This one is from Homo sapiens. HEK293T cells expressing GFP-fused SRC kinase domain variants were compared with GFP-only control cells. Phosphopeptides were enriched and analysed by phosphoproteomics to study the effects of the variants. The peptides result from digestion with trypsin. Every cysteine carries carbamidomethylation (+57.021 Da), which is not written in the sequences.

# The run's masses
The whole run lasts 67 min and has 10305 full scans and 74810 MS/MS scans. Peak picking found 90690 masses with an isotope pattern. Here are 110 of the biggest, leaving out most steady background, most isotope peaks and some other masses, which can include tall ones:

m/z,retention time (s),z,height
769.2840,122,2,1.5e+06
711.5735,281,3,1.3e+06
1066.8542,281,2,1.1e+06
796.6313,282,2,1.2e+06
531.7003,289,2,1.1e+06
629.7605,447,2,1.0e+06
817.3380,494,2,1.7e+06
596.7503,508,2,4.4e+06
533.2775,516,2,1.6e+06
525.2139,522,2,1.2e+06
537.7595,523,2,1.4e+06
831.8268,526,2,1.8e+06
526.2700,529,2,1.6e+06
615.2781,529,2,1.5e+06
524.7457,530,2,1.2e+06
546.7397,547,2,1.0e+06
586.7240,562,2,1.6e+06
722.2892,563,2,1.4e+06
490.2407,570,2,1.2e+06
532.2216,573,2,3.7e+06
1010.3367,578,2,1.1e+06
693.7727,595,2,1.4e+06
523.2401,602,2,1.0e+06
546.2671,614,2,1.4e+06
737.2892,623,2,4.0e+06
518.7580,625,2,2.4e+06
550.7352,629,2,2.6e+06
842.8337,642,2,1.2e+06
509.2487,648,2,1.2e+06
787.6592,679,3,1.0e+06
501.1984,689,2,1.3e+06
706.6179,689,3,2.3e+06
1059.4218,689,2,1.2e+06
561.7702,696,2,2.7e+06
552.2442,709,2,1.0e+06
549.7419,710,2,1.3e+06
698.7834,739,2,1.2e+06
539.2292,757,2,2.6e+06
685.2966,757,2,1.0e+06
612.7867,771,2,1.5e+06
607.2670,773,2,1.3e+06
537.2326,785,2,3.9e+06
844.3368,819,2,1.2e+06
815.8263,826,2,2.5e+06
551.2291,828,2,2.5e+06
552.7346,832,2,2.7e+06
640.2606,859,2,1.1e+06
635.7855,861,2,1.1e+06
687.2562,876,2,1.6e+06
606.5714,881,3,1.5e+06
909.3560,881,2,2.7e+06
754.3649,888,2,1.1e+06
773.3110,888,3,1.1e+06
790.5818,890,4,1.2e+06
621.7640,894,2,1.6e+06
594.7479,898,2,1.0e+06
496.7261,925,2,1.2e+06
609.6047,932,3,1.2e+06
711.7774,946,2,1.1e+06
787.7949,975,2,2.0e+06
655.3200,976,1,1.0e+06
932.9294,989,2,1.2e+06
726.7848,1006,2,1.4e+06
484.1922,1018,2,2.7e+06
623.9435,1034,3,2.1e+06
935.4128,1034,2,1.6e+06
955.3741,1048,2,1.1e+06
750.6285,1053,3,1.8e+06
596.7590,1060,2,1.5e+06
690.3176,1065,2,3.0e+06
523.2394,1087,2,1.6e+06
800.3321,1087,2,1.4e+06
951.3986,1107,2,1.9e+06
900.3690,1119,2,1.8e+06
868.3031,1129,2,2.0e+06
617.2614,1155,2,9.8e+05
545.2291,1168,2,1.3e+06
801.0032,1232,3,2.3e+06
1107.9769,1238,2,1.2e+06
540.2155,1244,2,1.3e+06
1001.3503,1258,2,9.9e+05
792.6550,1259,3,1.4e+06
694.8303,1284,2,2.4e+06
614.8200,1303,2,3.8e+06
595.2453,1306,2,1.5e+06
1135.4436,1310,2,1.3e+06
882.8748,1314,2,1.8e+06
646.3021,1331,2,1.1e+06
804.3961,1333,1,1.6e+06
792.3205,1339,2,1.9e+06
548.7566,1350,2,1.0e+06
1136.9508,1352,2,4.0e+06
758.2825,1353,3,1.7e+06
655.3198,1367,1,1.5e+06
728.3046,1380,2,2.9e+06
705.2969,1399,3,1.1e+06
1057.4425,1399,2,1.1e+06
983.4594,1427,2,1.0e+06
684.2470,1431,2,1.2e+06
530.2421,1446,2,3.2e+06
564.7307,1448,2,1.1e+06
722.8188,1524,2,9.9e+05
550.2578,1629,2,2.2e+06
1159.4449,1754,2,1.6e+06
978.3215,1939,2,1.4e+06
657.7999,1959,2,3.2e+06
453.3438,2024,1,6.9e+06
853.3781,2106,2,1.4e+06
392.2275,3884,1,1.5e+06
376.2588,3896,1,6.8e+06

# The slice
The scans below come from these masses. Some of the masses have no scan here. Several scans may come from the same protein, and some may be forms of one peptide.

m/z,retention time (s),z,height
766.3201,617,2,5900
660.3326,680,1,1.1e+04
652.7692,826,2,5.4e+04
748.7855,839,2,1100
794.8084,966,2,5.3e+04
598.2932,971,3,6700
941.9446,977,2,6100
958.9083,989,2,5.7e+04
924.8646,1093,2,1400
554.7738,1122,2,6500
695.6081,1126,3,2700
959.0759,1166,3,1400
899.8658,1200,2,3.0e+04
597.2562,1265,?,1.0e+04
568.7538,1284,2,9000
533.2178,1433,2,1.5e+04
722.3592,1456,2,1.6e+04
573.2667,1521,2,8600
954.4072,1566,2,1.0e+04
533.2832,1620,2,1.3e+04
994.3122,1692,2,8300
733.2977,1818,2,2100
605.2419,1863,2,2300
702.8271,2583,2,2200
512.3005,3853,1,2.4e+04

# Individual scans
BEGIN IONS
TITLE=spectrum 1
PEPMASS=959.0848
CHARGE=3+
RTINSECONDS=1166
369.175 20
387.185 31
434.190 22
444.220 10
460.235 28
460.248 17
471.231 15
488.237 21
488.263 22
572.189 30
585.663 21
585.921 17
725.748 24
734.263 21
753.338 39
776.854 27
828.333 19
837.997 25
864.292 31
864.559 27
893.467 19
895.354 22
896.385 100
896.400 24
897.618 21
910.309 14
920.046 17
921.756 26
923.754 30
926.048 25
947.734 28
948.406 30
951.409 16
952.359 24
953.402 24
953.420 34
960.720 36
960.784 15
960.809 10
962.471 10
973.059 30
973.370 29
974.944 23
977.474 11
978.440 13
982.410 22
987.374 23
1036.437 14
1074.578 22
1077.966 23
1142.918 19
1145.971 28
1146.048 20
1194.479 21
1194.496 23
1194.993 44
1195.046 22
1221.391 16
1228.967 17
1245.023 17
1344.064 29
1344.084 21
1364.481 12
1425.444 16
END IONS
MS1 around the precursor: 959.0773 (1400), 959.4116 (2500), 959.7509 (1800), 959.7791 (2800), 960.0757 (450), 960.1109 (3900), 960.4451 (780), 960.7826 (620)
Ions assigned: 460.235 y4, 1145.971 y21(2+), 1194.496 y22(2+), 1245.023 y23(2+), 1344.064 y25(2+), 896.385 y25(3+), 387.185 b4, 488.237 b5, 953.420 y18-H3PO4(2+), 369.175 b4-H2O, 953.402 p-NH3(3+), 1194.993 y22(2+) 13C
Plausible peptides: {"TSPTTPEASATNS(ph)PCTS(ph)KPATPAPSEK": "15%", "TSPTTPEASATNSPCTS(ph)KPAT(ph)PAPSEK": "15%", "TSPTTPEASATNS(ph)PCTSKPAT(ph)PAPSEK": "10%"}
Protein: Chromodomain-helicase-DNA-binding protein 3 (CHD3, Q12873), if the peptide is right

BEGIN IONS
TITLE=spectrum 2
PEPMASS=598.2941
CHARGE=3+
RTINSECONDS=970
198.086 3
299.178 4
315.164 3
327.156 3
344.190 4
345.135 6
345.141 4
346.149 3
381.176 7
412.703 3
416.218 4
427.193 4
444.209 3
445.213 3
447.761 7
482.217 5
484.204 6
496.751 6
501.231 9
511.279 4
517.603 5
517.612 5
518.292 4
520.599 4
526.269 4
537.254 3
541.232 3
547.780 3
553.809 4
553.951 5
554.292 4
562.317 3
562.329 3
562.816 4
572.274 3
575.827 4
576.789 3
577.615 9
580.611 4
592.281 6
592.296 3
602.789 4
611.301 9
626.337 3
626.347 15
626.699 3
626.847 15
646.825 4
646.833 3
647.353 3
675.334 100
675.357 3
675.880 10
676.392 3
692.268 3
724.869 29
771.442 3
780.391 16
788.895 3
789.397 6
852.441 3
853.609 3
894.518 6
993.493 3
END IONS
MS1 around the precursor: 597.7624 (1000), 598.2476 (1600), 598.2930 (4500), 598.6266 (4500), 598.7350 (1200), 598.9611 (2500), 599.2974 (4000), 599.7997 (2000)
Ions assigned: 646.825 y11(2+), 675.334 y12(2+), 444.209 b4, 501.231 b5, 315.164 b6(2+), 484.204 b5-NH3, 592.281 p-H2O(3+)
Plausible peptides: {"IDSQGKHEIAAEHSDR": "45%"}
Protein: Coiled-coil domain-containing protein 191 (CCDC191, Q8NCU4), if the peptide is right

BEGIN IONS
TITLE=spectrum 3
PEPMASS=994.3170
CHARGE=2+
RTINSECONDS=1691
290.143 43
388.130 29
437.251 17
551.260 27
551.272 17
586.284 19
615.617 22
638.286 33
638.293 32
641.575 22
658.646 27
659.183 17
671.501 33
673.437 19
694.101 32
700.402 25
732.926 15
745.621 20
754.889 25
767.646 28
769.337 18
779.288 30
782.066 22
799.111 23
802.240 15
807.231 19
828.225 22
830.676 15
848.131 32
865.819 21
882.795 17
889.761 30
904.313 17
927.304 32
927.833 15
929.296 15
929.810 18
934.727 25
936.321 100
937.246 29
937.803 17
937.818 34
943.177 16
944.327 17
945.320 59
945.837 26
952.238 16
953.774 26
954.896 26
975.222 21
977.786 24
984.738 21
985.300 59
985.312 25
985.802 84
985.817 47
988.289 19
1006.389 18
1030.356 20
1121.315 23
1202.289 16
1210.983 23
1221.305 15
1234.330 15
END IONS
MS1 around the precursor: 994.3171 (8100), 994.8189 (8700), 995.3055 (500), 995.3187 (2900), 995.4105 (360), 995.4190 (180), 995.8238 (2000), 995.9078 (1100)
Ions assigned: no assignments
Plausible peptides: not identified

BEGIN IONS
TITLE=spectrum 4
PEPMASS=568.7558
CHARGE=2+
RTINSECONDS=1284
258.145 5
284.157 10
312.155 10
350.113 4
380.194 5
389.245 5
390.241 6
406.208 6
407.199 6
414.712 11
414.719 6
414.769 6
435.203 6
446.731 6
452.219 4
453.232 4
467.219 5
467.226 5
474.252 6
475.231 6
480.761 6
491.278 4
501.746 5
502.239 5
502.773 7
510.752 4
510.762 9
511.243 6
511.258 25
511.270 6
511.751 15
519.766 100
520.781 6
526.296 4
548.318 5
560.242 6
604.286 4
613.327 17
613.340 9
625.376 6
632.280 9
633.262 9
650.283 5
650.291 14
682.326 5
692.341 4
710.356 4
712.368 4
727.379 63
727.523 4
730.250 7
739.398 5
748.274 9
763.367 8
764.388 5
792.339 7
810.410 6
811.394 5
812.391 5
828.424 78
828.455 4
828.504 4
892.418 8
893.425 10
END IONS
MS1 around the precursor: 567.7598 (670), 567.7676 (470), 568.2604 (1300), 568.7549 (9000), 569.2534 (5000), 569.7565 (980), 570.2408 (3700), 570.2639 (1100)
Ions assigned: 389.245 y3, 526.296 y4, 613.327 y5, 893.425 y7, 748.274 b6, 258.145 y2-H2O, 650.291 b6-H3PO4, 730.250 b6-H2O, 763.367 b7-H3PO4, 892.418 b8-H3PO4, 519.766 p-H3PO4(2+), 560.242 p-NH3(2+), 380.194 internal HLE
Plausible peptides: {"ENS(ph)LSHLEK": "90%", "ENSLS(ph)HLEK": "10%"}
Protein: Golgin subfamily B member 1 (GOLGB1, Q14789)

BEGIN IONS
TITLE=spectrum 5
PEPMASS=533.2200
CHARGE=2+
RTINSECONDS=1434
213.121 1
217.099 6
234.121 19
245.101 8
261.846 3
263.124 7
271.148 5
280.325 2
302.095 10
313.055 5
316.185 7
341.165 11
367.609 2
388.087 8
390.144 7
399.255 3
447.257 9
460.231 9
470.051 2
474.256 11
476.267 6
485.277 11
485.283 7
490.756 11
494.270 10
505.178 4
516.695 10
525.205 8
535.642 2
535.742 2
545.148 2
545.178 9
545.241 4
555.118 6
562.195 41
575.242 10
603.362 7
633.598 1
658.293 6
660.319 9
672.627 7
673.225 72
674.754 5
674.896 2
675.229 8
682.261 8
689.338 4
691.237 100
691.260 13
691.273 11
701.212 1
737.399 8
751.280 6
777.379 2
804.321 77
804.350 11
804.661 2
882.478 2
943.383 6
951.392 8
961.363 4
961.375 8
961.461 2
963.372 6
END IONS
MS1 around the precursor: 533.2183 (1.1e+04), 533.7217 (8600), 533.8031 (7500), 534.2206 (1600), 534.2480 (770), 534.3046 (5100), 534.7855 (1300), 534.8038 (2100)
Ions assigned: 390.144 y2, 505.178 y3, 562.195 y4, 691.237 y5, 804.321 y6, 951.392 y7, 673.225 y5-H2O, 658.293 b6-H2O
Plausible peptides: {"NFIEGDY(ph)K": "99%"}
Protein: Endophilin-B1 (SH3GLB1, Q9Y371)

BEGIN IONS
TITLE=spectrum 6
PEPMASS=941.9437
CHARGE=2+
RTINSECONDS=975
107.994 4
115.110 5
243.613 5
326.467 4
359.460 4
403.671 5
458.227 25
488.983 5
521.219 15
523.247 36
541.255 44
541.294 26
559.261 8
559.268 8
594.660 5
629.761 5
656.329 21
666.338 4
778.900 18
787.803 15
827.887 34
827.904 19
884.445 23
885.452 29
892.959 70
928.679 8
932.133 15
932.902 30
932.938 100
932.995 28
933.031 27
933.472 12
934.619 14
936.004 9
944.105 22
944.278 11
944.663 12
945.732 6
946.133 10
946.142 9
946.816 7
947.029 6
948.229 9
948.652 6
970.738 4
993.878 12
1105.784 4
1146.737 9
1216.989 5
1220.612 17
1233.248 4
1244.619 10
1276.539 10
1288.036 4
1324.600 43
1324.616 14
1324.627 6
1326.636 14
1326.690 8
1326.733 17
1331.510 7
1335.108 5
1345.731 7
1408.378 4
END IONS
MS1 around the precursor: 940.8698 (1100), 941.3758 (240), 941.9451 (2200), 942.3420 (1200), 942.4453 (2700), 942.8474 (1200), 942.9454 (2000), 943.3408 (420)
Ions assigned: 1324.616 y12, 827.887 y15(2+), 458.227 b4, 559.268 b5, 656.329 b6, 1244.619 b12, 541.294 y5-H3PO4, 778.900 y15-H3PO4(2+), 541.255 b5-H2O, 1326.636 b13-NH3, 892.959 p-H3PO4(2+), 932.938 p-H2O(2+)
Plausible peptides: {"EVQTTPSTASNKVS(ph)PEK": "90%"}
Protein: Lysophosphatidylcholine acyltransferase 2 (LPCAT2, Q7L5N7)

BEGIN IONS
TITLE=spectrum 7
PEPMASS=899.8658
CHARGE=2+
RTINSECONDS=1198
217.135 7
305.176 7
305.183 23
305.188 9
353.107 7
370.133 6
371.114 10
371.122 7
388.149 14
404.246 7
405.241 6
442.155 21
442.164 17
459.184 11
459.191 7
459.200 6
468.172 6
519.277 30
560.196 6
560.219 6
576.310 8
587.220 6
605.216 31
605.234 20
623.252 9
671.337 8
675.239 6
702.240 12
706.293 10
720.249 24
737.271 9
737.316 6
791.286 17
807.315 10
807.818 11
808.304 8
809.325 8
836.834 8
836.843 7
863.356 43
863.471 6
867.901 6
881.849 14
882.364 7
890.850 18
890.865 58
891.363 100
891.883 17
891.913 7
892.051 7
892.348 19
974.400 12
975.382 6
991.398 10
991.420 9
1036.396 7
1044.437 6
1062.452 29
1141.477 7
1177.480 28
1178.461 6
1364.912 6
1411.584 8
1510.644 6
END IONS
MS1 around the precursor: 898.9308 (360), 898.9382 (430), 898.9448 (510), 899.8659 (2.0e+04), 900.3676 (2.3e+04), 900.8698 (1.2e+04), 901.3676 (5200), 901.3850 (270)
Ions assigned: 305.183 y3, 404.246 y4, 519.277 y5, 863.356 y7, 991.420 y8, 1062.452 y9, 1177.480 y10, 1411.584 y12, 706.293 y12(2+), 807.315 y14(2+), 388.149 b4, 459.184 b5, 737.271 b7, 808.304 b8, 974.400 y8-NH3, 1044.437 y9-H2O, 370.133 b4-H2O, 371.122 b4-NH3, 442.155 b5-NH3, 605.216 b6-NH3, 720.249 b7-NH3, 791.286 b8-NH3, 890.850 p-H2O(2+), 891.363 p-NH3(2+), 807.818 y14(2+) 13C
Plausible peptides: {"QGSDAYDAQTY(ph)DVASK": "99%"}
Protein: Midasin (MDN1, Q9NU22)

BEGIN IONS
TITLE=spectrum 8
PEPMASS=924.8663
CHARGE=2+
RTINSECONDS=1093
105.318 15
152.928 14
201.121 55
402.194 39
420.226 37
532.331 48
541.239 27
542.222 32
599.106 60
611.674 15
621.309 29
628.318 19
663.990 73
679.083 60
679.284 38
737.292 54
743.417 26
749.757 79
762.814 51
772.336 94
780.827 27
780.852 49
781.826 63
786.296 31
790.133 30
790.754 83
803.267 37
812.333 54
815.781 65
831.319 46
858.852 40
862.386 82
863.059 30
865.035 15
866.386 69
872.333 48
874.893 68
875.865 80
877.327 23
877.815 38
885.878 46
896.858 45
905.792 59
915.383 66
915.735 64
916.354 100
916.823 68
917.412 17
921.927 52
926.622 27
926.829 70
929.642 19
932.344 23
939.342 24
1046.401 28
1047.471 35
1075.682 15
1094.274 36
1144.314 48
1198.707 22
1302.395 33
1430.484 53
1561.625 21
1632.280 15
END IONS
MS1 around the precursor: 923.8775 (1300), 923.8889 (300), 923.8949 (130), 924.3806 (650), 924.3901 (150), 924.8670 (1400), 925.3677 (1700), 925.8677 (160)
Ions assigned: 743.417 y7, 1047.471 y9, 939.342 b8, 1430.484 b12, 402.194 y4-NH3, 875.865 p-H3PO4(2+), 916.354 p-NH3(2+)
Plausible peptides: {"(pyro)-QSDQDMNHS(ph)PNIQSGK": "90%"}
Protein: Centrosome-associated protein 350 (CEP350, Q5VT06)

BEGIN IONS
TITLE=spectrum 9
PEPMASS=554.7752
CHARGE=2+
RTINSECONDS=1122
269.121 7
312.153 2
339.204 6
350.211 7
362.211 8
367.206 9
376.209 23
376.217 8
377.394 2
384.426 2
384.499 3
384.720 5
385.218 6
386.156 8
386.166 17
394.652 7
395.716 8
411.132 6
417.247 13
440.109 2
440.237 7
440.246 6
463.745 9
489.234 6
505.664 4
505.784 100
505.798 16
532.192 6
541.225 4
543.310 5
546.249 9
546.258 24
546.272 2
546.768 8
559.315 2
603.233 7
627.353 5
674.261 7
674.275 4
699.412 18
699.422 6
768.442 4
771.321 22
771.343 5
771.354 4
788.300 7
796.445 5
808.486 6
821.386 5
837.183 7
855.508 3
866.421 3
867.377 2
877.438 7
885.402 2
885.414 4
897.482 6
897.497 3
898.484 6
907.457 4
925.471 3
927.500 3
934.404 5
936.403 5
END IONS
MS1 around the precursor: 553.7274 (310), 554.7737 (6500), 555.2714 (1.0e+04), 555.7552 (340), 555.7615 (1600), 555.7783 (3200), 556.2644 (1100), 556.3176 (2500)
Ions assigned: 907.457 y9, 489.234 b5, 546.249 b6, 546.272 y5-NH3, 546.258 p-NH3(2+)
Plausible peptides: {"NSSISGPFGSR": "35%"}
Protein: Periodic tryptophan protein 1 homolog (PWP1, Q13610), if the peptide is right

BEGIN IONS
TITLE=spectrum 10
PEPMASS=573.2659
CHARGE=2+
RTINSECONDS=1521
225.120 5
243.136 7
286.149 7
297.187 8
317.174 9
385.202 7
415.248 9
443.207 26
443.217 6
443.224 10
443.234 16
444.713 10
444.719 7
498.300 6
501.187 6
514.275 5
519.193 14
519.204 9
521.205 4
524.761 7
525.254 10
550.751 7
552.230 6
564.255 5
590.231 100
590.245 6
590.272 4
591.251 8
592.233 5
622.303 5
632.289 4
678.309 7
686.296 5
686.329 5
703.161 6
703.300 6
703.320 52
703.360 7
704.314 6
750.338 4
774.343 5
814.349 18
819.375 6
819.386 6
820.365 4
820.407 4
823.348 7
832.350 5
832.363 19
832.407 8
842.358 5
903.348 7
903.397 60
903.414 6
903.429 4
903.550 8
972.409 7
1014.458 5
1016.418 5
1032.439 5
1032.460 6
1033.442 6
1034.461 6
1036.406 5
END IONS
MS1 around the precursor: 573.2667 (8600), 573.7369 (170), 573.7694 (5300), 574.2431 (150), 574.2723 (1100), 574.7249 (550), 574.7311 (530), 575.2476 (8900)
Ions assigned: 519.193 y3, 590.231 y4, 703.320 y5, 832.363 y6, 903.397 y7, 1032.439 y8, 243.136 b2, 443.217 b4, 501.187 y3-H2O, 686.296 y5-NH3, 814.349 y6-H2O, 225.120 b2-H2O, 564.255 p-H2O(2+), 1033.442 y8 13C
Plausible peptides: {"LEAEIATY(ph)R": "99%"}
Protein: Keratin, type I cytoskeletal 18 (KRT18, P05783) (or a close relative)

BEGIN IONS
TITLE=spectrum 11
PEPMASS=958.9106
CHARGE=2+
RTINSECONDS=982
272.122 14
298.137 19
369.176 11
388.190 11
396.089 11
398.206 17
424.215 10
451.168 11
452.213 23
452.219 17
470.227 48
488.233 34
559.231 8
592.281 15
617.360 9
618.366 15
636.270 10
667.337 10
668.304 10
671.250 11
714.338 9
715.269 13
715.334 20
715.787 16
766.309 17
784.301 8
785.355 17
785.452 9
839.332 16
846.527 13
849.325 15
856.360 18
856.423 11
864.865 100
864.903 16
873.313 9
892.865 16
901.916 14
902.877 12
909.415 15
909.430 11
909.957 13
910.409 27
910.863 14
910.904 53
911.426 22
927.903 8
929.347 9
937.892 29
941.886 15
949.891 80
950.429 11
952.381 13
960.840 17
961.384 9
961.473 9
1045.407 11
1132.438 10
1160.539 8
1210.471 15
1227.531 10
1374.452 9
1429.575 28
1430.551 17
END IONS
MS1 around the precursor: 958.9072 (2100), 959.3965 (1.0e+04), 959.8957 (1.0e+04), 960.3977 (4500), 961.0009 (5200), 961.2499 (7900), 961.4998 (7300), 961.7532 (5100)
Ions assigned: 592.281 y5, 1132.438 y9, 785.355 b7, 488.233 y4-NH3, 949.891 p-H2O(2+)
Plausible peptides: {"QETELSPEMIS(ph)SGSWR": "35%", "TSPTTPEASATNS(ph)PCTSK": "15%", "QETELS(ph)PEMISSGSWR": "15%"}
Protein: Phenylalanine--tRNA ligase alpha subunit (FARSA, Q9Y285), if the peptide is right

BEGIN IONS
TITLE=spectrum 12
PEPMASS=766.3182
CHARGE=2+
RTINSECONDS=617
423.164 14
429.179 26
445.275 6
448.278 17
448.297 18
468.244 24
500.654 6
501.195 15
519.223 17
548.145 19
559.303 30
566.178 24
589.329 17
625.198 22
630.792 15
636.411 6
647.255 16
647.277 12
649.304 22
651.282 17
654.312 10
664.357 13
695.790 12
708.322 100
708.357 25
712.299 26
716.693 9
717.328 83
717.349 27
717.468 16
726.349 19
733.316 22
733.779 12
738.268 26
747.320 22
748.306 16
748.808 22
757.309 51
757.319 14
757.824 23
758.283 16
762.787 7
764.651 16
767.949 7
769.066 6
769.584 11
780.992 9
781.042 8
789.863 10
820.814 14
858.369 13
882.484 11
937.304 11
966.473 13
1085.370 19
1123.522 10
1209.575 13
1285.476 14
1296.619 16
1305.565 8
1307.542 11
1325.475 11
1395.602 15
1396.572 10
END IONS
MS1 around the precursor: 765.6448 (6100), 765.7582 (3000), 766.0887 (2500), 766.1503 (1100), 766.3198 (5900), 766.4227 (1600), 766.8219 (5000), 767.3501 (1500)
Ions assigned: 448.278 y4, 664.357 y6, 966.473 y9, 1307.542 y12, 559.303 y5-H2O, 1209.575 y12-H3PO4, 548.145 b5-H2O, 937.304 b9-H2O, 429.179 b9-H3PO4(2+), 717.328 p-H3PO4(2+), 757.309 p-H2O(2+)
Plausible peptides: {"HSSSS(ph)SQSSEISTK": "30%", "HSS(ph)SSSQSSEISTK": "25%", "HSSS(ph)SSQSSEISTK": "20%"}
Protein: Integrin beta-1-binding protein 1 (ITGB1BP1, O14713), if the peptide is right

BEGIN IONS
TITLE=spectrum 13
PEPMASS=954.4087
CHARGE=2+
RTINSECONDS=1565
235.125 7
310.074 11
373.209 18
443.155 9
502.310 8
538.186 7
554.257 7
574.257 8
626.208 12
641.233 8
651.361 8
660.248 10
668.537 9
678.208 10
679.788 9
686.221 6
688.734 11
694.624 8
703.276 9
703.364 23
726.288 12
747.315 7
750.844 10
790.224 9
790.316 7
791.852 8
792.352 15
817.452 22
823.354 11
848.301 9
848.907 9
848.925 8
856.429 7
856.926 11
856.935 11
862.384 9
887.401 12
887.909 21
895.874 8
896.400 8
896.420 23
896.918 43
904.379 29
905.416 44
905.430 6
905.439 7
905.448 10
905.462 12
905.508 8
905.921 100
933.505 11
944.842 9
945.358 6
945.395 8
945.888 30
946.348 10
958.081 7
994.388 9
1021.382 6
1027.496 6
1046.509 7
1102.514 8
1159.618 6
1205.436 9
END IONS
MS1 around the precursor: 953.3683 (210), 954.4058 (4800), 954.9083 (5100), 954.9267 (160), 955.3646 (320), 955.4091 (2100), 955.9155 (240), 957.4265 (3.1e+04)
Ions assigned: 373.209 y3, 703.364 y6, 790.316 y13(2+), 1205.436 b10, 1027.496 y9-H2O, 791.852 y14-H3PO4(2+), 994.388 b9-H3PO4, 905.416 p-H3PO4(2+), 945.395 p-H2O(2+), 945.888 p-NH3(2+)
Plausible peptides: {"NLTS(ph)S(ph)SLNDISDKPEK": "25%", "NLTS(ph)SS(ph)LNDISDKPEK": "15%", "NLTSS(ph)S(ph)LNDISDKPEK": "15%", "NLTS(ph)SSLNDIS(ph)DKPEK": "10%"}
Protein: Electrogenic sodium bicarbonate cotransporter 1 (SLC4A4, Q9Y6R1), if the peptide is right

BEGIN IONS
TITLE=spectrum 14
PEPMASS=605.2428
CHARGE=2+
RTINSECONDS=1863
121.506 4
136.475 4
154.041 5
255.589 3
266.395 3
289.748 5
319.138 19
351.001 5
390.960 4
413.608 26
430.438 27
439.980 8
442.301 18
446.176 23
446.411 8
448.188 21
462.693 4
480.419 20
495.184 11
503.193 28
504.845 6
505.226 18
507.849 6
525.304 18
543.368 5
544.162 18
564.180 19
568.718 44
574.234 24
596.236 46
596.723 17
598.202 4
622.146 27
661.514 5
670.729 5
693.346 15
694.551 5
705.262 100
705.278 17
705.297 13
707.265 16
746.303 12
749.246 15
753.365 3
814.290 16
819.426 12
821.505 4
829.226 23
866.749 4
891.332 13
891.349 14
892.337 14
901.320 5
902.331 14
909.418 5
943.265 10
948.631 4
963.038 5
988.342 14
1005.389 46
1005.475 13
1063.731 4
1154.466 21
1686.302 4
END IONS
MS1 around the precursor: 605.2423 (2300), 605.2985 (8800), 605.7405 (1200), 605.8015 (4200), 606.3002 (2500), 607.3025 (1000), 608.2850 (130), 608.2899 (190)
Ions assigned: 705.262 y5, 891.332 y6, 446.176 y6(2+), 1005.389 y7, 503.193 y7(2+), 319.138 b3, 505.226 b4, 988.342 y7-NH3, 596.236 p-H2O(2+), 596.723 p-NH3(2+), 544.162 internal NWY(ph), 892.337 y6 13C
Plausible peptides: {"GFNWY(ph)GTER": "90%"}
Protein: Chromodomain-helicase-DNA-binding protein 1-like (CHD1L, Q86WJ1)

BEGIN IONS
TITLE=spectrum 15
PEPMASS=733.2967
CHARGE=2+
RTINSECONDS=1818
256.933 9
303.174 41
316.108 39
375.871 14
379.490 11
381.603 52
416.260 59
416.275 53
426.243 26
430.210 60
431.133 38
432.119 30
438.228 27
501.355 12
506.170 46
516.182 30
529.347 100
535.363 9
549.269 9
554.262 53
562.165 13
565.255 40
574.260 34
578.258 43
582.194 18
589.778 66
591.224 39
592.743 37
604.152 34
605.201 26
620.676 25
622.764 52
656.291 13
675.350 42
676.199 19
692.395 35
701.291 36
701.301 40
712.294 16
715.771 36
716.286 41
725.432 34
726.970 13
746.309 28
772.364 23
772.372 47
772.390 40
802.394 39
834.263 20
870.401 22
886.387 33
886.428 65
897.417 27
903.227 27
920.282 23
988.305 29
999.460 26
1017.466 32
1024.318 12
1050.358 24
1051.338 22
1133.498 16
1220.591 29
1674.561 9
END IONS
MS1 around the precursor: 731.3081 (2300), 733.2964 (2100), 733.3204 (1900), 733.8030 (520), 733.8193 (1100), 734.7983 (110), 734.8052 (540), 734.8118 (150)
Ions assigned: 303.174 y2, 416.260 y3, 529.347 y4, 772.372 y5, 886.428 y6, 1017.466 y7, 562.165 b5-H2O, 676.199 b6-H2O, 701.301 p-CH4SO(2+)
Plausible peptides: {"EGM(ox)DMNY(ph)IIQR": "70%", "EGMDM(ox)NY(ph)IIQR": "25%"}
Protein: SAP30-binding protein (SAP30BP, Q9UHR5)

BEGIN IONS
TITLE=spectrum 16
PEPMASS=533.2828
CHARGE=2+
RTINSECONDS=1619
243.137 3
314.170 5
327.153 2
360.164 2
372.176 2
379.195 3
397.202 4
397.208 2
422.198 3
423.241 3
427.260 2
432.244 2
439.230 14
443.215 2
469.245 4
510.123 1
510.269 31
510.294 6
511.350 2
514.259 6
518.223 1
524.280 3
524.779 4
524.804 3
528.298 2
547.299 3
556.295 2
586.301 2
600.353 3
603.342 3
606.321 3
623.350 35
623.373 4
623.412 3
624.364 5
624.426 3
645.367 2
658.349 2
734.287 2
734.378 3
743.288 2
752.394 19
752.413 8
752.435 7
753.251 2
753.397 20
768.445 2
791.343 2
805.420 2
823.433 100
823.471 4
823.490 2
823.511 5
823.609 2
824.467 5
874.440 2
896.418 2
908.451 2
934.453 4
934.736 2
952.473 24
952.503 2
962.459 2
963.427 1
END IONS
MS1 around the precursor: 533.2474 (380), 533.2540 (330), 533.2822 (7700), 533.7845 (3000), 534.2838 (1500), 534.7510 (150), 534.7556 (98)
Relative to scan 10, this peptide measures about 79.97 Da lighter. The peaks in common include scan 10's b2 and b4. Moved by the same mass: that scan's y3 to 439.230, y4 to 510.269, y5 to 623.350, y6 to 752.394, y7 to 823.433.
Ions assigned: 439.230 y3, 510.269 y4, 623.350 y5, 752.394 y6, 823.433 y7, 952.473 y8, 243.137 b2, 314.170 b3, 443.215 b4, 556.295 b5, 422.198 y3-NH3, 606.321 y5-NH3, 734.378 y6-H2O, 805.420 y7-H2O, 934.453 y8-H2O, 524.280 p-H2O(2+), 524.779 p-H2O(2+) 13C
Plausible peptides: {"LEAEIATYR": "99%"}
Protein: Keratin, type I cytoskeletal 18 (KRT18, P05783) (or a close relative)

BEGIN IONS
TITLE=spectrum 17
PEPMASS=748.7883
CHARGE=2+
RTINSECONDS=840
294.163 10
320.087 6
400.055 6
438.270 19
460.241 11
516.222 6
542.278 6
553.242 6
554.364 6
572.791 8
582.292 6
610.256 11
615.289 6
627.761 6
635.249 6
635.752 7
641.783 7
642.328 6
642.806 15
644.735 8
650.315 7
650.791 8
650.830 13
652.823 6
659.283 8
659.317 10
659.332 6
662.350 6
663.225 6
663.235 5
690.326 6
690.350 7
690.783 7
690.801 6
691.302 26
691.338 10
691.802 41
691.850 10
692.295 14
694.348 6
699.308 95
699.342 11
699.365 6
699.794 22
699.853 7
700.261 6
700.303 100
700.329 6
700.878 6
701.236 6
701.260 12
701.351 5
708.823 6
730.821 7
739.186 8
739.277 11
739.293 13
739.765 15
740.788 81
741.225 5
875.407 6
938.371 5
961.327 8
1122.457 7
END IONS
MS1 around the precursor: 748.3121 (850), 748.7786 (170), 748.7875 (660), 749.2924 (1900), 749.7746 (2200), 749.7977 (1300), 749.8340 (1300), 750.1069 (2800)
Ions assigned: no assignments
Plausible peptides: no confident match

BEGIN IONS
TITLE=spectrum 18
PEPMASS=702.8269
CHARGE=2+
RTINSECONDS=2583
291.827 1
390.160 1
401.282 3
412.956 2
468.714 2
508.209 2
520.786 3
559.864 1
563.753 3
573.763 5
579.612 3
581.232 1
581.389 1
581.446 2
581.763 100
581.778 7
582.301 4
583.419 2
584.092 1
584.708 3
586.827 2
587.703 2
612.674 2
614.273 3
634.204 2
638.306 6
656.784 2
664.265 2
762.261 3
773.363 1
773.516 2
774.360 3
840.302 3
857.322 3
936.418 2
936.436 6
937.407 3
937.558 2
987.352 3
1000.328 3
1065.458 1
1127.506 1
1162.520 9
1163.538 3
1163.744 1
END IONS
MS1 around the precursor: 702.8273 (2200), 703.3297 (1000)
Ions assigned: 401.282 y3, 773.363 y5, 936.418 y6, 468.714 y6(2+), 1065.458 y7, 1162.520 y8, 581.763 y8(2+), 638.306 y9(2+), 614.273 b5-H2O, 857.322 b6-H2O
Plausible peptides: {"ELPEYY(ph)ELIR": "98%"}
Protein: SWI/SNF-related matrix-associated actin-dependent regulator of chromatin subfamily A member 4 (SMARCA4, P51532) (or a close relative)

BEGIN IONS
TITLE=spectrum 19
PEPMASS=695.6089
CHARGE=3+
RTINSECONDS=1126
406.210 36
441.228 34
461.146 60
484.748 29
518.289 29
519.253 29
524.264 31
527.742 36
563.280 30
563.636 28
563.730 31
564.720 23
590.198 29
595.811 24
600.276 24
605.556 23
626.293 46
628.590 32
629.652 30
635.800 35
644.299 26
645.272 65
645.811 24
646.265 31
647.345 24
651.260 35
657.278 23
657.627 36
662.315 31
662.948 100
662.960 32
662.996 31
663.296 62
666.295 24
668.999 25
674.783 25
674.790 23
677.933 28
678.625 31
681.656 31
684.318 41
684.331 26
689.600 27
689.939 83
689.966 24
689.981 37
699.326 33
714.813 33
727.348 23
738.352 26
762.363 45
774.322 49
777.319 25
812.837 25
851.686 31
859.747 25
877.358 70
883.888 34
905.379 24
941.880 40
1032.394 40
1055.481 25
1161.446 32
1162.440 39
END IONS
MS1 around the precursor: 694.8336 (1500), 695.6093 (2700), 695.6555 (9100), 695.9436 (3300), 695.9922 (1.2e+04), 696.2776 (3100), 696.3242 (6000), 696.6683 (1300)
Ions assigned: 646.265 y9(2+), 674.783 y10(2+), 812.837 y12(2+), 877.358 y13(2+), 941.880 y14(2+), 461.146 b4, 590.198 b5, 657.278 y4-H2O, 662.948 p-H3PO4(3+), 689.600 p-H2O(3+), 689.939 p-NH3(3+)
Plausible peptides: {"DSEEEFGSERDEY(ph)REK": "85%", "DSEEEFGS(ph)ERDEYREK": "5%"}
Protein: Chromodomain-helicase-DNA-binding protein 3 (CHD3, Q12873)

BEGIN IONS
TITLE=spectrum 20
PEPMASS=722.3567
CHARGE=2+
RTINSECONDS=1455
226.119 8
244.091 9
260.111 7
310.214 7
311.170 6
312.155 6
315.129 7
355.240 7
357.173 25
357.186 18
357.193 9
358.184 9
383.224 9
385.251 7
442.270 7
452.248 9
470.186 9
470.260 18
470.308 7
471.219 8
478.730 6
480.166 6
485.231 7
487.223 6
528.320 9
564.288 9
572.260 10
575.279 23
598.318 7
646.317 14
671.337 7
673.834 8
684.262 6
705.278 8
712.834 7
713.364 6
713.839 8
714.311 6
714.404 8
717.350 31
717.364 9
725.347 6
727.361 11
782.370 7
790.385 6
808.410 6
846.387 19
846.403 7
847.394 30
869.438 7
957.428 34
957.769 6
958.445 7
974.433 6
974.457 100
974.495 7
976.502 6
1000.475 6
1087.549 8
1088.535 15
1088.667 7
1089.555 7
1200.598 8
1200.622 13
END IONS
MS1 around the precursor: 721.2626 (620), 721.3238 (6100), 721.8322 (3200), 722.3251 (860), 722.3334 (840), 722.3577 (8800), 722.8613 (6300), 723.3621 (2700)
Ions assigned: 575.279 y5, 646.317 y6, 717.350 y7, 846.403 y8, 974.457 y9, 1087.549 y10, 1200.622 y11, 244.091 b2, 357.173 b3, 470.260 b4, 598.318 b5, 727.361 b6, 869.438 b8, 357.186 y3-H2O, 487.223 y4-NH3, 957.428 y9-NH3, 478.730 y9-H2O(2+), 452.248 b4-H2O, 713.364 p-H2O(2+), 713.839 p-NH3(2+), 315.129 internal AEN
Plausible peptides: {"DQLIQEAAAENNK": "99%"}
Protein: Golgin subfamily B member 1 (GOLGB1, Q14789)

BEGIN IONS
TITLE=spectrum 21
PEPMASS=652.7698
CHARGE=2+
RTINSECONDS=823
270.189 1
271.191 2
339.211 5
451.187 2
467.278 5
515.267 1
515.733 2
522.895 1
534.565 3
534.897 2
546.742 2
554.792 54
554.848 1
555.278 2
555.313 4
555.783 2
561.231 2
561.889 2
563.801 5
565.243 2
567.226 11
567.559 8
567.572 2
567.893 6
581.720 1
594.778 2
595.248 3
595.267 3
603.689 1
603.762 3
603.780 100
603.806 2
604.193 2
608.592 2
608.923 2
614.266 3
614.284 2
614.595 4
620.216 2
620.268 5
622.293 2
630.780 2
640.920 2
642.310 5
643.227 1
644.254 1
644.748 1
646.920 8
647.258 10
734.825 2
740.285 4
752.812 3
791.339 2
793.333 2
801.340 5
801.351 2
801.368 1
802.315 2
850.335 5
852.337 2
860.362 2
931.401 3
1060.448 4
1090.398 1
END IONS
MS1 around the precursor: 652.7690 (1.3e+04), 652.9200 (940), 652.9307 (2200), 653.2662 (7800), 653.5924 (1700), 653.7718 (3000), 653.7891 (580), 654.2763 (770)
Ions assigned: 643.227 y5, 740.285 y6, 270.189 b2, 565.243 b4, 791.339 b6, 642.310 y6-H3PO4, 850.335 y7-H2O, 339.211 b3-H3PO4, 860.362 b7-H3PO4, 931.401 b8-H3PO4, 1060.448 b9-H3PO4, 603.780 p-H3PO4(2+), 644.254 p-NH3(2+)
Plausible peptides: {"RLS(ph)QPES(ph)AEK": "99%"}
Protein: Apoptotic chromatin condensation inducer in the nucleus (ACIN1, Q9UKV3)

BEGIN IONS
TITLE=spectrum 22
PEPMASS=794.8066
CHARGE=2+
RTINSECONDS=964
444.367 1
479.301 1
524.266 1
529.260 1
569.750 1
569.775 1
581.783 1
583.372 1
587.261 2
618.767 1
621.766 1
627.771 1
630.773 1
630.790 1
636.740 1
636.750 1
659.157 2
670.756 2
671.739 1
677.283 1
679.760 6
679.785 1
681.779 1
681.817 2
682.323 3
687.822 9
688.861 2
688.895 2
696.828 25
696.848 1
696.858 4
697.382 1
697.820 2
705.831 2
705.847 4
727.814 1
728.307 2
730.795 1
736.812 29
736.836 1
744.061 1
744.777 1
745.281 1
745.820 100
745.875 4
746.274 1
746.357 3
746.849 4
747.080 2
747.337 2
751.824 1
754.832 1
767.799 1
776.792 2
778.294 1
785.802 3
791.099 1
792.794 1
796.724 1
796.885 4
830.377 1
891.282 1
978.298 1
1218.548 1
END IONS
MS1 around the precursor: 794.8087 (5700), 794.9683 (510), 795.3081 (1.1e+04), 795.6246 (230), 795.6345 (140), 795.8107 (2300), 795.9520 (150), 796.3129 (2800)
Ions assigned: 679.760 y11(2+), 891.282 b8, 978.298 b9, 587.261 y10-H3PO4(2+), 630.773 y11-H3PO4(2+), 670.756 y11-H2O(2+), 745.820 p-H3PO4(2+), 785.802 p-H2O(2+)
Plausible peptides: {"TESGY(ph)GSESS(ph)LRR": "55%", "TESGY(ph)GSES(ph)SLRR": "20%"}
Protein: Ceramide transfer protein (CERT1, Q9Y5P4), if the peptide is right

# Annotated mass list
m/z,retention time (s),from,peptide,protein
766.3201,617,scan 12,HSSSS(ph)SQSSEISTK (only a guess),"ITGB1BP1, if the peptide is right"
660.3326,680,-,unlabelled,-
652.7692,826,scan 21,RLS(ph)QPES(ph)AEK,ACIN1
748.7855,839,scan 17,unlabelled,-
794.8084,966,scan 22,TESGY(ph)GSESS(ph)LRR (uncertain),"CERT1, if the peptide is right"
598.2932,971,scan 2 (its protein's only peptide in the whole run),IDSQGKHEIAAEHSDR (only a guess),"CCDC191, if the peptide is right (rests on one peptide)"
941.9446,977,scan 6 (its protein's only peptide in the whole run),EVQTTPSTASNKVS(ph)PEK,LPCAT2 (rests on one peptide)
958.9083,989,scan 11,QETELSPEMIS(ph)SGSWR (only a guess),"FARSA, if the peptide is right"
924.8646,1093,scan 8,(pyro)-QSDQDMNHS(ph)PNIQSGK,CEP350
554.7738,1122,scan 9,NSSISGPFGSR (only a guess),"PWP1, if the peptide is right"
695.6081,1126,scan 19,DSEEEFGSERDEY(ph)REK (site uncertain),CHD3
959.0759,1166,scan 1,TSPTTPEASATNS(ph)PCTS(ph)KPATPAPSEK (only a guess),"CHD3, if the peptide is right"
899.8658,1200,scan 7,QGSDAYDAQTY(ph)DVASK,MDN1
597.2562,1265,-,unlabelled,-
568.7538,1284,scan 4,ENS(ph)LSHLEK (site uncertain),GOLGB1
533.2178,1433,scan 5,NFIEGDY(ph)K,SH3GLB1
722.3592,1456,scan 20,DQLIQEAAAENNK,GOLGB1
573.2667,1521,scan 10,LEAEIATY(ph)R,KRT18 (or a close relative)
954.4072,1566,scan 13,NLTS(ph)S(ph)SLNDISDKPEK (only a guess),"SLC4A4, if the peptide is right"
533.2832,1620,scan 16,LEAEIATYR,KRT18 (or a close relative)
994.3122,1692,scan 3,unlabelled,-
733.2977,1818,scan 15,EGM(ox)DMNY(ph)IIQR (site uncertain),SAP30BP
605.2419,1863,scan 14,GFNWY(ph)GTER,CHD1L
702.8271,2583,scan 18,ELPEYY(ph)ELIR,SMARCA4 (or a close relative)
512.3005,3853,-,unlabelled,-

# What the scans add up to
- Scans 4 and 20: 2 peptides of Golgin subfamily B member 1 (GOLGB1, Q14789). These scans cover residues 2495-2507 and 2797-2805 of its 3259 residues.